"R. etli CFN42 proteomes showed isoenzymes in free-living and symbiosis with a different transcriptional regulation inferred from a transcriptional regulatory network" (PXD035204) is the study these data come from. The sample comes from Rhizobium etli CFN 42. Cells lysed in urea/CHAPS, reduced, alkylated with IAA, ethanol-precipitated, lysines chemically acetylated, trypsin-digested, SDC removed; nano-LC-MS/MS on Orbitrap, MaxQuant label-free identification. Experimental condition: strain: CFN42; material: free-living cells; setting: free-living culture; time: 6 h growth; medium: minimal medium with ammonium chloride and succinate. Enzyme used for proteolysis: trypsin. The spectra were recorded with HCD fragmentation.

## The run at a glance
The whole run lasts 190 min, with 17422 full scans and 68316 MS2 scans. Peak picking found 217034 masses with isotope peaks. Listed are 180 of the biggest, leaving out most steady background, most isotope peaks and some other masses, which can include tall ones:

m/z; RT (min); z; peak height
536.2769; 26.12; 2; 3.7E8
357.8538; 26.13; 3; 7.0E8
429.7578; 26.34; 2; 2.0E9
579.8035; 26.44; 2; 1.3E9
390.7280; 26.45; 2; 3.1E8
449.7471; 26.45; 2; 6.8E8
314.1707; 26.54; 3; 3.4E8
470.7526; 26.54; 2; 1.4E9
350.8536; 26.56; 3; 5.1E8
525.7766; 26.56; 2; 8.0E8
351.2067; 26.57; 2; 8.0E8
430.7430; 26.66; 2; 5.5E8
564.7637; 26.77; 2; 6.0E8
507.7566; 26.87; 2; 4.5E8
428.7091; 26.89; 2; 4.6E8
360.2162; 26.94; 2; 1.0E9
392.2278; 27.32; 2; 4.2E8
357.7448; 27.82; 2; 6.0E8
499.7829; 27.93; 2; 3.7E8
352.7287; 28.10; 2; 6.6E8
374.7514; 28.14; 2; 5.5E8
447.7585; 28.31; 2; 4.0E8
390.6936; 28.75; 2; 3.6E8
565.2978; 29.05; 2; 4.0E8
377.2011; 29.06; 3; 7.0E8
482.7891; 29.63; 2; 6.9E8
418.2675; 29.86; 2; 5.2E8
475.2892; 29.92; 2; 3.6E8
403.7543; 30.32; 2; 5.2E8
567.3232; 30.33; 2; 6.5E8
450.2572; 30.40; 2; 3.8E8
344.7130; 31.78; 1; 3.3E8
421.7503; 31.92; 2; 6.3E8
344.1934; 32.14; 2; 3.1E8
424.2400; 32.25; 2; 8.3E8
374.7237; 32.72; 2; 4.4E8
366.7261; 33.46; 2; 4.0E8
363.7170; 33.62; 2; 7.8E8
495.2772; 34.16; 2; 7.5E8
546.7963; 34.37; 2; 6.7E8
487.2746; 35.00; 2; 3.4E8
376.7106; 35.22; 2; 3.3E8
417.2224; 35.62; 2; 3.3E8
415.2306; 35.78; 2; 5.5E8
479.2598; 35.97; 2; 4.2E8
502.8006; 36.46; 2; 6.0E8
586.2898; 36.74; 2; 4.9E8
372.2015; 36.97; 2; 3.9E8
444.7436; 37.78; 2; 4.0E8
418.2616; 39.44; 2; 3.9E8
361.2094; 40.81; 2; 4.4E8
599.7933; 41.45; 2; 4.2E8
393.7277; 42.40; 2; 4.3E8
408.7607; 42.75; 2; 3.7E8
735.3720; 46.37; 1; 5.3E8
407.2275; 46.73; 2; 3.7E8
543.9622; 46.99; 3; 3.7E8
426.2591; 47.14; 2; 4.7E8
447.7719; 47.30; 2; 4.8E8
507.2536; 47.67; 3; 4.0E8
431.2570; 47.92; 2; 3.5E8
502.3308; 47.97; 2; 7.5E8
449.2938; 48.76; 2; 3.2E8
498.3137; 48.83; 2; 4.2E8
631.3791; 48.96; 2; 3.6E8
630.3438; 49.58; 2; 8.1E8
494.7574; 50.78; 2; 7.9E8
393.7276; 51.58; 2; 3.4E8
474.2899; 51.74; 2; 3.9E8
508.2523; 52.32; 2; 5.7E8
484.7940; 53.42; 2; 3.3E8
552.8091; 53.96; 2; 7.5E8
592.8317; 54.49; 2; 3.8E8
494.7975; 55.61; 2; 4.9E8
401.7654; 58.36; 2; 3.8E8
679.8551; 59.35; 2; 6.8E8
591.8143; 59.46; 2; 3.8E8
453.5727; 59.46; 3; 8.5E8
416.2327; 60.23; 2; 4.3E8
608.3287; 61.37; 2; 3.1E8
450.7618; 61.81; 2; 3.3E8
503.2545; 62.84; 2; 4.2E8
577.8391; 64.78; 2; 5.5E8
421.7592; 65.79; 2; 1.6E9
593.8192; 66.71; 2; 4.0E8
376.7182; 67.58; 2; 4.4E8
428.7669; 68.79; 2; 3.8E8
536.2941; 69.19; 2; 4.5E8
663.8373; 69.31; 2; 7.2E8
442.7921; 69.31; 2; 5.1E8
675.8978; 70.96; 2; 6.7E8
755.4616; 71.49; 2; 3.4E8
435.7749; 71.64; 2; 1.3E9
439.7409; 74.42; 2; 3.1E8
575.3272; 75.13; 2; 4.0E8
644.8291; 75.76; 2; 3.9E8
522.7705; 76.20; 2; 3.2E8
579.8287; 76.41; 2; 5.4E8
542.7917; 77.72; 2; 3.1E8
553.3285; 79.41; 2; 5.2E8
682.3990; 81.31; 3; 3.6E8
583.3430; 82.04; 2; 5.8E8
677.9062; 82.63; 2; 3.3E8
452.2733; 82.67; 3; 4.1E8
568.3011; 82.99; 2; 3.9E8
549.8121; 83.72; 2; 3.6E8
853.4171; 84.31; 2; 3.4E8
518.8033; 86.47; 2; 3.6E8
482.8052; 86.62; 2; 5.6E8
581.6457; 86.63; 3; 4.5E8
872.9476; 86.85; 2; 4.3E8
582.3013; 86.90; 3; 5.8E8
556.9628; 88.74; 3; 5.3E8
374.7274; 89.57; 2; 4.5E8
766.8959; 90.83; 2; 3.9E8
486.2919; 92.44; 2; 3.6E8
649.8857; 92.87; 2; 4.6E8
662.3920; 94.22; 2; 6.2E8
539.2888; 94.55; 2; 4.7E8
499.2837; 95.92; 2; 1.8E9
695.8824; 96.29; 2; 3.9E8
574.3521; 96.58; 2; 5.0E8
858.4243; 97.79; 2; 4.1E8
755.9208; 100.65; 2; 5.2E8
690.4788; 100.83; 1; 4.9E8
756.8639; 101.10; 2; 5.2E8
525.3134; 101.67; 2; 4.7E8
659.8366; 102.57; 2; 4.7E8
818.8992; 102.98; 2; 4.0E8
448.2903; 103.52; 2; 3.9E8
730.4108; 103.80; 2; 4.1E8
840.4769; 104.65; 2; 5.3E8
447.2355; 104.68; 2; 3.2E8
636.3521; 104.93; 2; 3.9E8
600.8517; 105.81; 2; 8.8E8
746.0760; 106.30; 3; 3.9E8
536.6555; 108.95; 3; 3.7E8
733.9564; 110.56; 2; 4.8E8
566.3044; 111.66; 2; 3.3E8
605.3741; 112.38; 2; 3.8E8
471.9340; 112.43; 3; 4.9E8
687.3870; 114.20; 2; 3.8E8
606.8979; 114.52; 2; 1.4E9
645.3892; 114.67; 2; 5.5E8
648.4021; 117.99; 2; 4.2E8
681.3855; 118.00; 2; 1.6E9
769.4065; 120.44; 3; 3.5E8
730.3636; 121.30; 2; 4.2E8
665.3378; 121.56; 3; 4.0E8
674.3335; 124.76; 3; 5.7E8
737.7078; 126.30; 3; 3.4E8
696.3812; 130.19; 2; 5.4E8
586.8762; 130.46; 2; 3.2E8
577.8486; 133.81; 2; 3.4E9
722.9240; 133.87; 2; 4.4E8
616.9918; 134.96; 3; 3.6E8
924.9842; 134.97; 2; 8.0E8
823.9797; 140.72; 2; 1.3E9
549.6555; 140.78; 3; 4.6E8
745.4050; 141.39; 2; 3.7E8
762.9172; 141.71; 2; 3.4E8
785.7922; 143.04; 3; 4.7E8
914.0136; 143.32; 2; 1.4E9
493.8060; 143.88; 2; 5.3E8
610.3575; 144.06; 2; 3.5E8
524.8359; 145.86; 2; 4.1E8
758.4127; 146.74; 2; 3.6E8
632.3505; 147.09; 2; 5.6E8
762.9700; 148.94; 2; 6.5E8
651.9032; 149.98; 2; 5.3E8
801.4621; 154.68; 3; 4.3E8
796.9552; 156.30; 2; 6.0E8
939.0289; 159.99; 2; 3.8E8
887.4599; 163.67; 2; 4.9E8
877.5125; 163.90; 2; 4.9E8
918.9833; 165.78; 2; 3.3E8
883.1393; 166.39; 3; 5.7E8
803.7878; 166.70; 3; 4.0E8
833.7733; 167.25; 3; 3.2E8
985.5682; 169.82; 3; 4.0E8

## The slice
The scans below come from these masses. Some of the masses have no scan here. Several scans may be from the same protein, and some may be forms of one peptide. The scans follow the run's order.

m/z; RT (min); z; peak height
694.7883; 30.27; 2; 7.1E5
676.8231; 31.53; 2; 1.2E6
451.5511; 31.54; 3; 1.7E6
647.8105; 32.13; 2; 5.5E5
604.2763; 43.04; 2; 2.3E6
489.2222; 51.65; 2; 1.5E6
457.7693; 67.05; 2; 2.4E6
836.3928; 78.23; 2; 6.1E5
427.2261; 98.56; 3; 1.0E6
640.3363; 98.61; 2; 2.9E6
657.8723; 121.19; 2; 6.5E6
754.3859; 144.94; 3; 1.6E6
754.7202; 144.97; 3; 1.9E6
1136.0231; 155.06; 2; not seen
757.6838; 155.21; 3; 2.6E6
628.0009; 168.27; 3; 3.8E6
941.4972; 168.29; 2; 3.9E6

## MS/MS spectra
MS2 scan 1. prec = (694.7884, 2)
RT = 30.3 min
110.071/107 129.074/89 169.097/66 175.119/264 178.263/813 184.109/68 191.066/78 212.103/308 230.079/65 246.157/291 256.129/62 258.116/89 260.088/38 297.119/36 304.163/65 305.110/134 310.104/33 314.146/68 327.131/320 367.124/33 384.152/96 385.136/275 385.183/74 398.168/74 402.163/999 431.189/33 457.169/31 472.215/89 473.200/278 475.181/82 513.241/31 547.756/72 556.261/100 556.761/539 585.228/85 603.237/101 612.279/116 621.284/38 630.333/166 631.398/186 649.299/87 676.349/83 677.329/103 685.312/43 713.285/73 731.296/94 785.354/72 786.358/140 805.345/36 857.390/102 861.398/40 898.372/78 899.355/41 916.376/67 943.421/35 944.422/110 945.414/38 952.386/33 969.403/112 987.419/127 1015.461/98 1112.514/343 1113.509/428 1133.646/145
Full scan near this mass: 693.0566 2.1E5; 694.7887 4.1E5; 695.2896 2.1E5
Best hit: SGDSGAGAQGQAPNDG (prob. 99%)
Source protein: Conjugal transfer protein C (RHE_PD00169, Q8KL70)
Fragment assignments:
ion	m/z
y2	191.066
y3	305.110
y4	402.163
y5	473.200
b3	260.088
b6	475.181
b8	603.237
b9	731.296
b11	916.376
b12	987.419
y4-H2O	384.152
y4-NH3	385.136
b6-H2O	457.169
b8-H2O	585.228
b9-H2O	713.285
b11-H2O	898.372
b11-NH3	899.355
b12-H2O	969.403
internal QGQ	314.146
internal PND	327.131
internal AQGQ	385.183
internal APND	398.168

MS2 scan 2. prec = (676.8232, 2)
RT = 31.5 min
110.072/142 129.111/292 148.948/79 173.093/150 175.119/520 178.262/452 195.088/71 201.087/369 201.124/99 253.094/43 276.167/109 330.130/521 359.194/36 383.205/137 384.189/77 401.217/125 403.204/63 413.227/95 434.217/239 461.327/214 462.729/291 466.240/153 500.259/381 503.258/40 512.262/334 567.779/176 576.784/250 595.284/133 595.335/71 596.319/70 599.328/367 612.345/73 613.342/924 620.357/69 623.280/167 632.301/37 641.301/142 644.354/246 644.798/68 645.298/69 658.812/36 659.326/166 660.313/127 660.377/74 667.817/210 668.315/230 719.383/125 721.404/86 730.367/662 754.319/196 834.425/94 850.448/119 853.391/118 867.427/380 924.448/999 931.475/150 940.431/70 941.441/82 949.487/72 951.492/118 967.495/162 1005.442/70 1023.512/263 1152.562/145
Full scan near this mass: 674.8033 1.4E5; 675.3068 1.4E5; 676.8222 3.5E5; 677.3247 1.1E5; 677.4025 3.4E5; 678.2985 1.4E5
Best hit: AEEVGHMVSHTR (prob. 99%)
Source protein: Methyl-accepting chemotaxis protein (mcpW, Q2K6D8)
Fragment assignments:
ion	m/z
y1	175.119
y2	276.167
y3	413.227
y4	500.259
y5	599.328
y6	730.367
y7	867.427
y7 2+	434.217
y8	924.448
y8 2+	462.729
y9	1023.512
y9 2+	512.262
y10	1152.562
y10 2+	576.784
y11 2+	641.301
b2	201.087
b3	330.130
b6	623.280
b7	754.319
b8	853.391
y9-H2O 2+	503.258
y10-H2O 2+	567.779
y11-H2O 2+	632.301
a2	173.093
a6	595.284
parent-H2O 2+	667.817
parent-NH3 2+	668.315
internal GH	195.088
immonium H	110.072

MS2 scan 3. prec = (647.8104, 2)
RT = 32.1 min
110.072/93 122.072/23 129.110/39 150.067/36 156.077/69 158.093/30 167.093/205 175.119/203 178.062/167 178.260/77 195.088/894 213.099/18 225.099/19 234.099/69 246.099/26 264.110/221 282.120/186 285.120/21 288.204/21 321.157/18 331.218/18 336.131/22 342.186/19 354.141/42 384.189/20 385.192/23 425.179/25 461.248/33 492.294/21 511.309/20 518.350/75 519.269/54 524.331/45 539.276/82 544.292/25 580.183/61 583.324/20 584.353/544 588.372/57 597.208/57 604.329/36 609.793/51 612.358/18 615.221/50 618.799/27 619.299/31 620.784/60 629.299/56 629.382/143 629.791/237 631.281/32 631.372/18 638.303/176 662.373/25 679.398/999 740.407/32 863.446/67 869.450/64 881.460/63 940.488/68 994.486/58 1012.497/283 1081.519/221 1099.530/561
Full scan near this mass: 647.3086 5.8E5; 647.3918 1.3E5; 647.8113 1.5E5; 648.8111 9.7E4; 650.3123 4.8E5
Best hit: unidentified

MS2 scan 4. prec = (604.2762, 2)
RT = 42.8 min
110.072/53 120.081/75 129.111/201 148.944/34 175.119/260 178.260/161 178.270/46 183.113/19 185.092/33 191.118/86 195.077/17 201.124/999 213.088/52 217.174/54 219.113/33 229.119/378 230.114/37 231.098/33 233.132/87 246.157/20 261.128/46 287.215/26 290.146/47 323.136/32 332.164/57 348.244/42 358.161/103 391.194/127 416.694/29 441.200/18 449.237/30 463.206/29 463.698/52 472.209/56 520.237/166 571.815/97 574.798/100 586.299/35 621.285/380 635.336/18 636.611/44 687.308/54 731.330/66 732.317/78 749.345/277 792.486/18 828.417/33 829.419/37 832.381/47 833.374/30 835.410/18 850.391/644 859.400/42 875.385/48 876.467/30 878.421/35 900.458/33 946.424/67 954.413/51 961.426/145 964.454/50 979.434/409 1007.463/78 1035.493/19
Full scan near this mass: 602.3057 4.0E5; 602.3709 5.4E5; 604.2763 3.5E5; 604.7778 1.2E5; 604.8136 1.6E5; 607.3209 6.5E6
Best hit: DLETQTETDR (prob. 99%)
Source protein: Methyl-accepting chemotaxis protein (mcpW, Q2K6D8)
Fragment assignments:
ion	m/z
y1	175.119
y2	290.146
y3	391.194
y4	520.237
y5	621.285
y6	749.345
y7	850.391
y8	979.434
b2	229.119
b3	358.161
y6-H2O	731.330
y6-NH3	732.317
y7-H2O	832.381
y7-H2O 2+	416.694
y8-H2O	961.426
b4-H2O	441.200
a2	201.124
internal ET-H2O	213.088
internal TQ	230.114
internal ET	231.098

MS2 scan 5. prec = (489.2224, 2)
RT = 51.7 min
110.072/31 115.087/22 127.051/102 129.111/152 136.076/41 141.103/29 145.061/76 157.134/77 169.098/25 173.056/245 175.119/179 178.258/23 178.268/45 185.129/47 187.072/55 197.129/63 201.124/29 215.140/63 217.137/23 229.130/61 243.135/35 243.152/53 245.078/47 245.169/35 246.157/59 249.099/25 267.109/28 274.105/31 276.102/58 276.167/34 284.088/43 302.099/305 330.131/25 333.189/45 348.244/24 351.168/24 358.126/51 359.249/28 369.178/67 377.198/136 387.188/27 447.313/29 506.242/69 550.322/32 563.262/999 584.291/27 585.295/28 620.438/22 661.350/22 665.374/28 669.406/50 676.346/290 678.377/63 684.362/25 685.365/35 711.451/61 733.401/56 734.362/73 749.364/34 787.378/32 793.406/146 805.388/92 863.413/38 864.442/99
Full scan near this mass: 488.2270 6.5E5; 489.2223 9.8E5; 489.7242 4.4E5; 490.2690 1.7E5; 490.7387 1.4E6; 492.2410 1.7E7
Best hit: GDEIGEMAR (prob. 99%)
Source protein: Methyl-accepting chemotaxis protein (mcpW, Q2K6D8)
Fragment assignments:
ion	m/z
y1	175.119
y2	246.157
y3	377.198
y4	506.242
y5	563.262
y6	676.346
y7	805.388
b2	173.056
b3	302.099
y2-NH3	229.130
y7-H2O	787.378
b3-H2O	284.088
a2	145.061
a3	274.105
internal GE	187.072
internal EI-CO	215.140
internal EI	243.135
internal DE	245.078

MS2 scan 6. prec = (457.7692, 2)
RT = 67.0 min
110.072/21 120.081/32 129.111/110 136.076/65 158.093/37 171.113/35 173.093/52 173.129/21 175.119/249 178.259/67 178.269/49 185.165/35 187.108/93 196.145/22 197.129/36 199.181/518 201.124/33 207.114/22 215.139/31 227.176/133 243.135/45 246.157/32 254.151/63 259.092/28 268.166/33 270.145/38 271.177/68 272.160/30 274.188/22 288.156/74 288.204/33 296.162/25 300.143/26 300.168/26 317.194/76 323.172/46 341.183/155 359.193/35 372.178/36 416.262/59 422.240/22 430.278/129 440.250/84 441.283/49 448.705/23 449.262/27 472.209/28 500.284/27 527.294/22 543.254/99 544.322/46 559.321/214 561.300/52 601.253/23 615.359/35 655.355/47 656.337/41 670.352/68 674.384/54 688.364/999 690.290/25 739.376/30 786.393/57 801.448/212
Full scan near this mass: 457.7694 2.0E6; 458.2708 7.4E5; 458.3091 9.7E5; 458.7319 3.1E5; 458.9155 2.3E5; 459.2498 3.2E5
Best hit: IIEEIAAR (prob. 99%)
Source protein: Conjugal transfer protein C (RHE_PD00169, Q8KL70)
Fragment assignments:
ion	m/z
y1	175.119
y2	246.157
y3	317.194
y4	430.278
y5	559.321
y6	688.364
y7	801.448
b2	227.176
y1-NH3	158.093
y3-NH3	300.168
y6-H2O	670.352
a2	199.181
internal IE-CO	215.139
internal IE	243.135
internal EE	259.092
internal IEE	372.178

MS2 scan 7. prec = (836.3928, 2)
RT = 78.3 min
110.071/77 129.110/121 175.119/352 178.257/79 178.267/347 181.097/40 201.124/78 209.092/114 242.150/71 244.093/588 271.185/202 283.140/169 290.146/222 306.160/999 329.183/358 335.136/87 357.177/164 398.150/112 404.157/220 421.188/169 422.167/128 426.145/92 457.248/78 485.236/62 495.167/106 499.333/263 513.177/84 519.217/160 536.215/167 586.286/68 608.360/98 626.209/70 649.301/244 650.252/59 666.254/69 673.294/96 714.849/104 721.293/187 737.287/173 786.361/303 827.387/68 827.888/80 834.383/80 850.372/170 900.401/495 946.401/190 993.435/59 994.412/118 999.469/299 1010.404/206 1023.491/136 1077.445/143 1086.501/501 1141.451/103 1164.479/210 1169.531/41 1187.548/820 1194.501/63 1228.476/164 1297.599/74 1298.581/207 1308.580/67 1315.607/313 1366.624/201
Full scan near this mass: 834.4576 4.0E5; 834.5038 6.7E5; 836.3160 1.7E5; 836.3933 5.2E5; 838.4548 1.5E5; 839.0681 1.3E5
Best hit: AGDIQTSVNHIDDMR (prob. 99%)
Source protein: Methyl-accepting chemotaxis protein (mcpW, Q2K6D8)
Fragment assignments:
ion	m/z
y1	175.119
y2	306.160
y3	421.188
y4	536.215
y5	649.301
y6	786.361
y7	900.401
y8	999.469
y9	1086.501
y10	1187.548
y11	1315.607
y12 2+	714.849
b3	244.093
b4	357.177
b5	485.236
b6	586.286
b10	1023.491
b13	1366.624
y3-NH3	404.157
y10-H2O	1169.531
y11-H2O	1297.599
y11-NH3	1298.581
a4	329.183
parent-H2O 2+	827.387
internal IQ	242.150
immonium H	110.071
parent-H2O 2+ 13C	827.888

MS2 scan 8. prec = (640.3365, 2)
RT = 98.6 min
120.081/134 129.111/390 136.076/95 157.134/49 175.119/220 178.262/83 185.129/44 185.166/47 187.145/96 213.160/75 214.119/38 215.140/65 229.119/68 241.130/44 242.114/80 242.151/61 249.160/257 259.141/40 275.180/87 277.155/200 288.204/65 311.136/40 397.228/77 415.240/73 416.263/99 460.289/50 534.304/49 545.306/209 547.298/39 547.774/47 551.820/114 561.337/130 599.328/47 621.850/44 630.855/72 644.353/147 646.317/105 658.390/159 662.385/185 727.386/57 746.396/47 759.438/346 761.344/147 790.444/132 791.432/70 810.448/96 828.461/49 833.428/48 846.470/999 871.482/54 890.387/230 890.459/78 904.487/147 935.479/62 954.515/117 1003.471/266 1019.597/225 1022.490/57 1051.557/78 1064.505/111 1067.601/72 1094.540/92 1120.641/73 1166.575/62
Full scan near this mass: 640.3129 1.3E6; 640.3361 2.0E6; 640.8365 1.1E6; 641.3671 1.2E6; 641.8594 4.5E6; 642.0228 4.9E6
Best hit: LDFNQTTATLR (prob. 99%)
Source protein: Methyl-accepting chemotaxis protein (mcpW, Q2K6D8)
Fragment assignments:
ion	m/z
y1	175.119
y2	288.204
y4	460.289
y5	561.337
y6	662.385
y7	790.444
y8	904.487
y9	1051.557
y10	1166.575
b2	229.119
immonium F	120.081

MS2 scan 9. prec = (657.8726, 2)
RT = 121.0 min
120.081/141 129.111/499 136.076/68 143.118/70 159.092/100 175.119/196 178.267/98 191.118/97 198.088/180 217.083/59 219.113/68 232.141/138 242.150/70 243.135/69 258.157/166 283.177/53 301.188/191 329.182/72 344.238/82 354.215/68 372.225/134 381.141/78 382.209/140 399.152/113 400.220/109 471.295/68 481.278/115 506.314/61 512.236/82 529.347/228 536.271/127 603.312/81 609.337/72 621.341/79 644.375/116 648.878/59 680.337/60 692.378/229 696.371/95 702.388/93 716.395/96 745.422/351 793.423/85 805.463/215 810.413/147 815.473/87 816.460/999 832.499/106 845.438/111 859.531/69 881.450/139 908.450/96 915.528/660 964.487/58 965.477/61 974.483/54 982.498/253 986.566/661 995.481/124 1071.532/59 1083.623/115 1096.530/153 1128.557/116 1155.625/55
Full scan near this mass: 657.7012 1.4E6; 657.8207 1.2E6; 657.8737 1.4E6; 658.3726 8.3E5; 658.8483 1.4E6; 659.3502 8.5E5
Best hit: GTGLAVATDGLALR (prob. 99%)
Source protein: Hypothetical conserved protein (RHE_CH02538, Q2K773)
Fragment assignments:
ion	m/z
y1	175.119
y5	529.347
y6	644.375
y7	745.422
y8	816.460
y9	915.528
y10	986.566
b4	329.182
b5	400.220
b3-H2O	198.088
b5-H2O	382.209
b6-H2O	481.278
a4	301.188
a5	372.225
internal TD	217.083
internal GLA	242.150
Probable second peptide in the scan: WGPEEIELADR (2+), giving y5 603.312, y6 716.395, y7 845.438, y8 974.483, y9 1071.532, y10 1128.557

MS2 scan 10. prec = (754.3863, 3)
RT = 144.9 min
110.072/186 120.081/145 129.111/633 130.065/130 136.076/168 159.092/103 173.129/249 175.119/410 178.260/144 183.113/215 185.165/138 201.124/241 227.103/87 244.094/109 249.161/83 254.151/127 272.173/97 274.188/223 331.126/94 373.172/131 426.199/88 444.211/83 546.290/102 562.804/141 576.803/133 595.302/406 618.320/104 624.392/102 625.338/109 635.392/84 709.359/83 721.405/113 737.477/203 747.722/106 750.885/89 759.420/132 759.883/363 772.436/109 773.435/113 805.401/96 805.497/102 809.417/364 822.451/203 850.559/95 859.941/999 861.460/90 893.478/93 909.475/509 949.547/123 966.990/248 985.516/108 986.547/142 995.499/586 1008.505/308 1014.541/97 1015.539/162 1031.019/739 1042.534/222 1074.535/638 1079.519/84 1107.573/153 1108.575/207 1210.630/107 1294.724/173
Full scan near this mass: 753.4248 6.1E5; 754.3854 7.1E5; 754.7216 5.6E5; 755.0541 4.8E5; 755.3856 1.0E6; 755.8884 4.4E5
Best hit: LSAGDVTVTIDQPFRDELER (prob. 99%)
Source protein: Methyl-accepting chemotaxis protein (mcpW, Q2K6D8)
Fragment assignments:
ion	m/z
y1	175.119
y4	546.290
y9 2+	595.302
y11 2+	709.359
y12 2+	759.883
y13 2+	809.417
y14 2+	859.941
y15 2+	909.475
y16 2+	966.990
y17 2+	995.499
y18 2+	1031.019
y19 2+	1074.535
b2	201.124
b5	444.211
y12-H2O 2+	750.885
b2-H2O	183.113
b3-H2O	254.151
b5-H2O	426.199
a2	173.129
internal DQ	244.094
internal SAGD	331.126
internal GDVT	373.172
immonium F	120.081

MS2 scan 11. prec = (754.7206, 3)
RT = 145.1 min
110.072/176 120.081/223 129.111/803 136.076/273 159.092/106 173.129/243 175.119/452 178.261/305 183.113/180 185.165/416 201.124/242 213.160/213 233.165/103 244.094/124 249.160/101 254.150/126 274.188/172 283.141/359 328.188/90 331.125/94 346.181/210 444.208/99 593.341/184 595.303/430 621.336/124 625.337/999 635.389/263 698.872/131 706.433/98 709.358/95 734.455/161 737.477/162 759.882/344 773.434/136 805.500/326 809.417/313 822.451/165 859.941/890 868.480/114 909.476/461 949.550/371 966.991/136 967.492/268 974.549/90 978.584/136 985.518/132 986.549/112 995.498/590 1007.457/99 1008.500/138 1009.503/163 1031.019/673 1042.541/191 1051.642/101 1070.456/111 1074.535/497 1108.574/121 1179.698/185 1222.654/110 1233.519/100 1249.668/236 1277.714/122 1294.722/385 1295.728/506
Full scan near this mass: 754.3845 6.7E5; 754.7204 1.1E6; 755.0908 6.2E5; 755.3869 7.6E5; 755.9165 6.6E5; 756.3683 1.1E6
Best hit: LSAGDVTVTIDQPFRDELER picked at isotope +1 (prob. 99%)
Source protein: Methyl-accepting chemotaxis protein (mcpW, Q2K6D8)
Fragment assignments:
ion	m/z
y1	175.119
y9 2+	595.303
y11 2+	709.358
y12 2+	759.882
y13 2+	809.417
y14 2+	859.941
y15 2+	909.476
y16 2+	966.991
y17 2+	995.498
y18 2+	1031.019
y19 2+	1074.535
b2	201.124
b5	444.208
b2-H2O	183.113
b3-H2O	254.150
a2	173.129
internal AGD	244.094
internal SAGD	331.125
immonium F	120.081
y16 2+ 13C	967.492

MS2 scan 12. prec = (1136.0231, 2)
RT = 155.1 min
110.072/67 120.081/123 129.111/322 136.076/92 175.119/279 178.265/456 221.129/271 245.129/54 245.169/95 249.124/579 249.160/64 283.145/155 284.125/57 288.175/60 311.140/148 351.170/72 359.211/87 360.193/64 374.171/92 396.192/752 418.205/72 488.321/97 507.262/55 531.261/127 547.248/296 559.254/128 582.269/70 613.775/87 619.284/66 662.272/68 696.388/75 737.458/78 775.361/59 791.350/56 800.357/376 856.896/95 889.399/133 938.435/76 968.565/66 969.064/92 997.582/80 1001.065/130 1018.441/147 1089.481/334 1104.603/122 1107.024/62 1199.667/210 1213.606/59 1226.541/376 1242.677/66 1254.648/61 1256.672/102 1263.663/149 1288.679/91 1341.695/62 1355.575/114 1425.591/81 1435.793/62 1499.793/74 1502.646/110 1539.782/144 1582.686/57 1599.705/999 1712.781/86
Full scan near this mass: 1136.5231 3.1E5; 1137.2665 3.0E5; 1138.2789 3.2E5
Best hit: TFFYLPFEHAENLDEQDR (prob. 99%)
Source protein: Hypothetical conserved protein (RHE_CH02538, Q2K773)
Fragment assignments:
ion	m/z
y1	175.119
y3	418.205
y4	547.248
y5	662.272
y6	775.361
y7	889.399
y8	1018.441
y9	1089.481
y10	1226.541
y10 2+	613.775
y11	1355.575
y12	1502.646
y13	1599.705
y13 2+	800.357
y14	1712.781
y14 2+	856.896
y15 2+	938.435
b2	249.124
b3	396.192
b4	559.254
y13-NH3	1582.686
y13-H2O 2+	791.350
a2	221.129
a4	531.261
internal PF	245.129
internal FY-CO	283.145
internal FY	311.140
internal PFE	374.171
internal PFEHA	582.269
immonium H	110.072
immonium F	120.081
immonium Y	136.076

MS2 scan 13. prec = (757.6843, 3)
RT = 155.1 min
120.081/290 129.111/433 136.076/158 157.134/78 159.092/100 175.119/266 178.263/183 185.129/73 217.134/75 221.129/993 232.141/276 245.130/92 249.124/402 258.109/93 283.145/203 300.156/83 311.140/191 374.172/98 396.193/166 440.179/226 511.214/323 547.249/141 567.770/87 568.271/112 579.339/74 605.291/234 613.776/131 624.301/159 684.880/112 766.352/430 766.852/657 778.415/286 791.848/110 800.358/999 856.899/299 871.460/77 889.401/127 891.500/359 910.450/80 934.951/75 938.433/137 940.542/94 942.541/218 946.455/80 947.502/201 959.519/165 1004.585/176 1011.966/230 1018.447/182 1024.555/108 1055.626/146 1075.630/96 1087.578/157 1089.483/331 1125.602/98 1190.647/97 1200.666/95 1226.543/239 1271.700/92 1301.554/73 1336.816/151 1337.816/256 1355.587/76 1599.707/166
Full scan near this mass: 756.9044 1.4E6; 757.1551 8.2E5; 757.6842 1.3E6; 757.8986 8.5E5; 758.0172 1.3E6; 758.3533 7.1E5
The same neutral mass as scan 12, in a different charge state and at about the same time. Recurring here: that scan's y9, y10, y10 2+, y11, y13, y13 2+, y14 2+ and y15 2+.
Best hit: TFFYLPFEHAENLDEQDR (prob. 99%)
Source protein: Hypothetical conserved protein (RHE_CH02538, Q2K773)
Fragment assignments:
ion	m/z
y1	175.119
y4	547.249
y7	889.401
y8	1018.447
y9	1089.483
y10	1226.543
y10 2+	613.776
y11	1355.587
y13	1599.707
y13 2+	800.358
y14 2+	856.899
y15 2+	938.433
y16 2+	1011.966
b2	249.124
b3	396.193
y13-NH3 2+	791.848
a2	221.129
internal PF-CO	217.134
internal PF	245.130
internal EQ	258.109
internal FY-CO	283.145
internal FY	311.140
internal PFE	374.172
immonium F	120.081
immonium Y	136.076

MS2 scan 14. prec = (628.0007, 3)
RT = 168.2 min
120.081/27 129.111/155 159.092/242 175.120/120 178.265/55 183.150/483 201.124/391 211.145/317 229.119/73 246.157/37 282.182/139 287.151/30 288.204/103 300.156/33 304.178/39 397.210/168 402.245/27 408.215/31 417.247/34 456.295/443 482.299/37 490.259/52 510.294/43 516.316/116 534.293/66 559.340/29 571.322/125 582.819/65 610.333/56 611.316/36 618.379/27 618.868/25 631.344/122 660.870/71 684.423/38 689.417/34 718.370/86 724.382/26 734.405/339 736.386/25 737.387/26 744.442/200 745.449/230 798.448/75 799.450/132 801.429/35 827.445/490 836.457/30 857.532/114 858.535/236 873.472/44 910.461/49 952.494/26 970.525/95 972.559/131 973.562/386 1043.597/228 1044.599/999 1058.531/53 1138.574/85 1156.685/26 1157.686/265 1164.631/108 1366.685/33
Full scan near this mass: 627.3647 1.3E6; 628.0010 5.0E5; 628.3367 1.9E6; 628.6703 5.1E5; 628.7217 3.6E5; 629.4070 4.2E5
Best hit: DLWFRPPPELDVEIR (prob. 99%)
Source protein: Hypothetical conserved protein (RHE_CH02538, Q2K773)
Fragment assignments:
ion	m/z
y1	175.120
y2	288.204
y3	417.247
y4	516.316
y5	631.344
y7	873.472
y8	970.525
y9 2+	534.293
y10	1164.631
y10 2+	582.819
y11 2+	660.870
y12 2+	734.405
y13 2+	827.445
b2	229.119
b5	718.370
b6 2+	408.215
b9	1138.574
b11	1366.685
b12-H2O 2+	724.382
a2	201.124
internal WFR	490.259
immonium F	120.081
immonium W	159.092

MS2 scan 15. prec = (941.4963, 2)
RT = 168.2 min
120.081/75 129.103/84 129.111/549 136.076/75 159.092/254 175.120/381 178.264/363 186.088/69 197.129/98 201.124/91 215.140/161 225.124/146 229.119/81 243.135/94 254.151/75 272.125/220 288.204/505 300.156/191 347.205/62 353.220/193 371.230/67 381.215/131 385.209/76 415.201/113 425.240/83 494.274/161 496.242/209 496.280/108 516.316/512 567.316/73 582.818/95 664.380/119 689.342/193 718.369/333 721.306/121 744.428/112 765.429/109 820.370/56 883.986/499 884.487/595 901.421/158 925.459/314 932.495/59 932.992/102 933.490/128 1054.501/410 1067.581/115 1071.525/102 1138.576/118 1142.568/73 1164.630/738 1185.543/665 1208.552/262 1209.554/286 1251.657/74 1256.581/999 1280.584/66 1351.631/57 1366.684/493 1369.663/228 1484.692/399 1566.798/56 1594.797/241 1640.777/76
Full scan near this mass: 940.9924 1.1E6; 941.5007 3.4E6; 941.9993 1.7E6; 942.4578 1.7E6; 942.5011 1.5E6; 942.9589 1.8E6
Same neutral mass as scan 14, at another charge and at about the same time. The peaks in common include that scan's b5, b9, b11, y1, y2, y4, y10 and y10 2+.
Best hit: DLWFRPPPELDVEIR (prob. 99%)
Source protein: Hypothetical conserved protein (RHE_CH02538, Q2K773)
Fragment assignments:
ion	m/z
y1	175.120
y2	288.204
y4	516.316
y6	744.428
y9	1067.581
y10	1164.630
y10 2+	582.818
y14 2+	883.986
b2	229.119
b3	415.201
b5	718.369
b9	1138.576
b10	1251.657
b11	1366.684
b13	1594.797
a2	201.124
a13	1566.798
parent-H2O 2+	932.495
parent-NH3 2+	932.992
immonium F	120.081
immonium W	159.092
y14 2+ 13C	884.487
parent-NH3 2+ 13C	933.490
Probable second peptide in the scan: ELGVDIAMEC[+57.0215]TGIFTAR (2+), giving b2 243.135, b3 300.156, y3 347.205, y4 494.274, y6 664.380, y7 765.429, y8 925.459, y9 1054.501, y10 1185.543, y11 1256.581, y12 1369.663, y13 1484.692, y15 1640.777

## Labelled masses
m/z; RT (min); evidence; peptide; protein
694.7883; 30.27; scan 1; SGDSGAGAQGQAPNDG; Conjugal transfer protein C (Q8KL70)
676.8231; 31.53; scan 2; AEEVGHMVSHTR; mcpW
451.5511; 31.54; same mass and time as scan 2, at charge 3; AEEVGHMVSHTR; mcpW
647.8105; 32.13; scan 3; unassigned; -
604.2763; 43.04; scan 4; DLETQTETDR; mcpW
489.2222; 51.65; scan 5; GDEIGEMAR; mcpW
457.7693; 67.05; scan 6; IIEEIAAR; Conjugal transfer protein C (Q8KL70)
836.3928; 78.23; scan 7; AGDIQTSVNHIDDMR; mcpW
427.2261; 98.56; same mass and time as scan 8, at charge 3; LDFNQTTATLR; mcpW
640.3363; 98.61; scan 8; LDFNQTTATLR; mcpW
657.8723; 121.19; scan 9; GTGLAVATDGLALR; Hypothetical conserved protein (Q2K773)
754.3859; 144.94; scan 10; LSAGDVTVTIDQPFRDELER; mcpW
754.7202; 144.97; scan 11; LSAGDVTVTIDQPFRDELER picked at isotope +1; mcpW
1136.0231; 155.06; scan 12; TFFYLPFEHAENLDEQDR; Hypothetical conserved protein (Q2K773)
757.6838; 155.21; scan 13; TFFYLPFEHAENLDEQDR; Hypothetical conserved protein (Q2K773)
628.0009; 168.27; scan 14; DLWFRPPPELDVEIR; Hypothetical conserved protein (Q2K773)
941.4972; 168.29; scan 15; DLWFRPPPELDVEIR; Hypothetical conserved protein (Q2K773)

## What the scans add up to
- Scans 1 and 6: 2 peptides of Conjugal transfer protein C (RHE_PD00169, Q8KL70). These scans cover residues 54-61 and 80-95 of its 95 residues.
- Scans 2, 4, 5, 7, 8, 10 and 11: 6 peptides of Methyl-accepting chemotaxis protein (mcpW, Q2K6D8). These scans cover residues 48-62, 248-256, 270-279, 314-333, 336-346 and 405-416 of its 654 residues.
- Scans 9, 12, 13, 14 and 15: 3 peptides of Hypothetical conserved protein (RHE_CH02538, Q2K773). These scans cover residues 21-35, 77-90 and 110-127 of its 183 residues.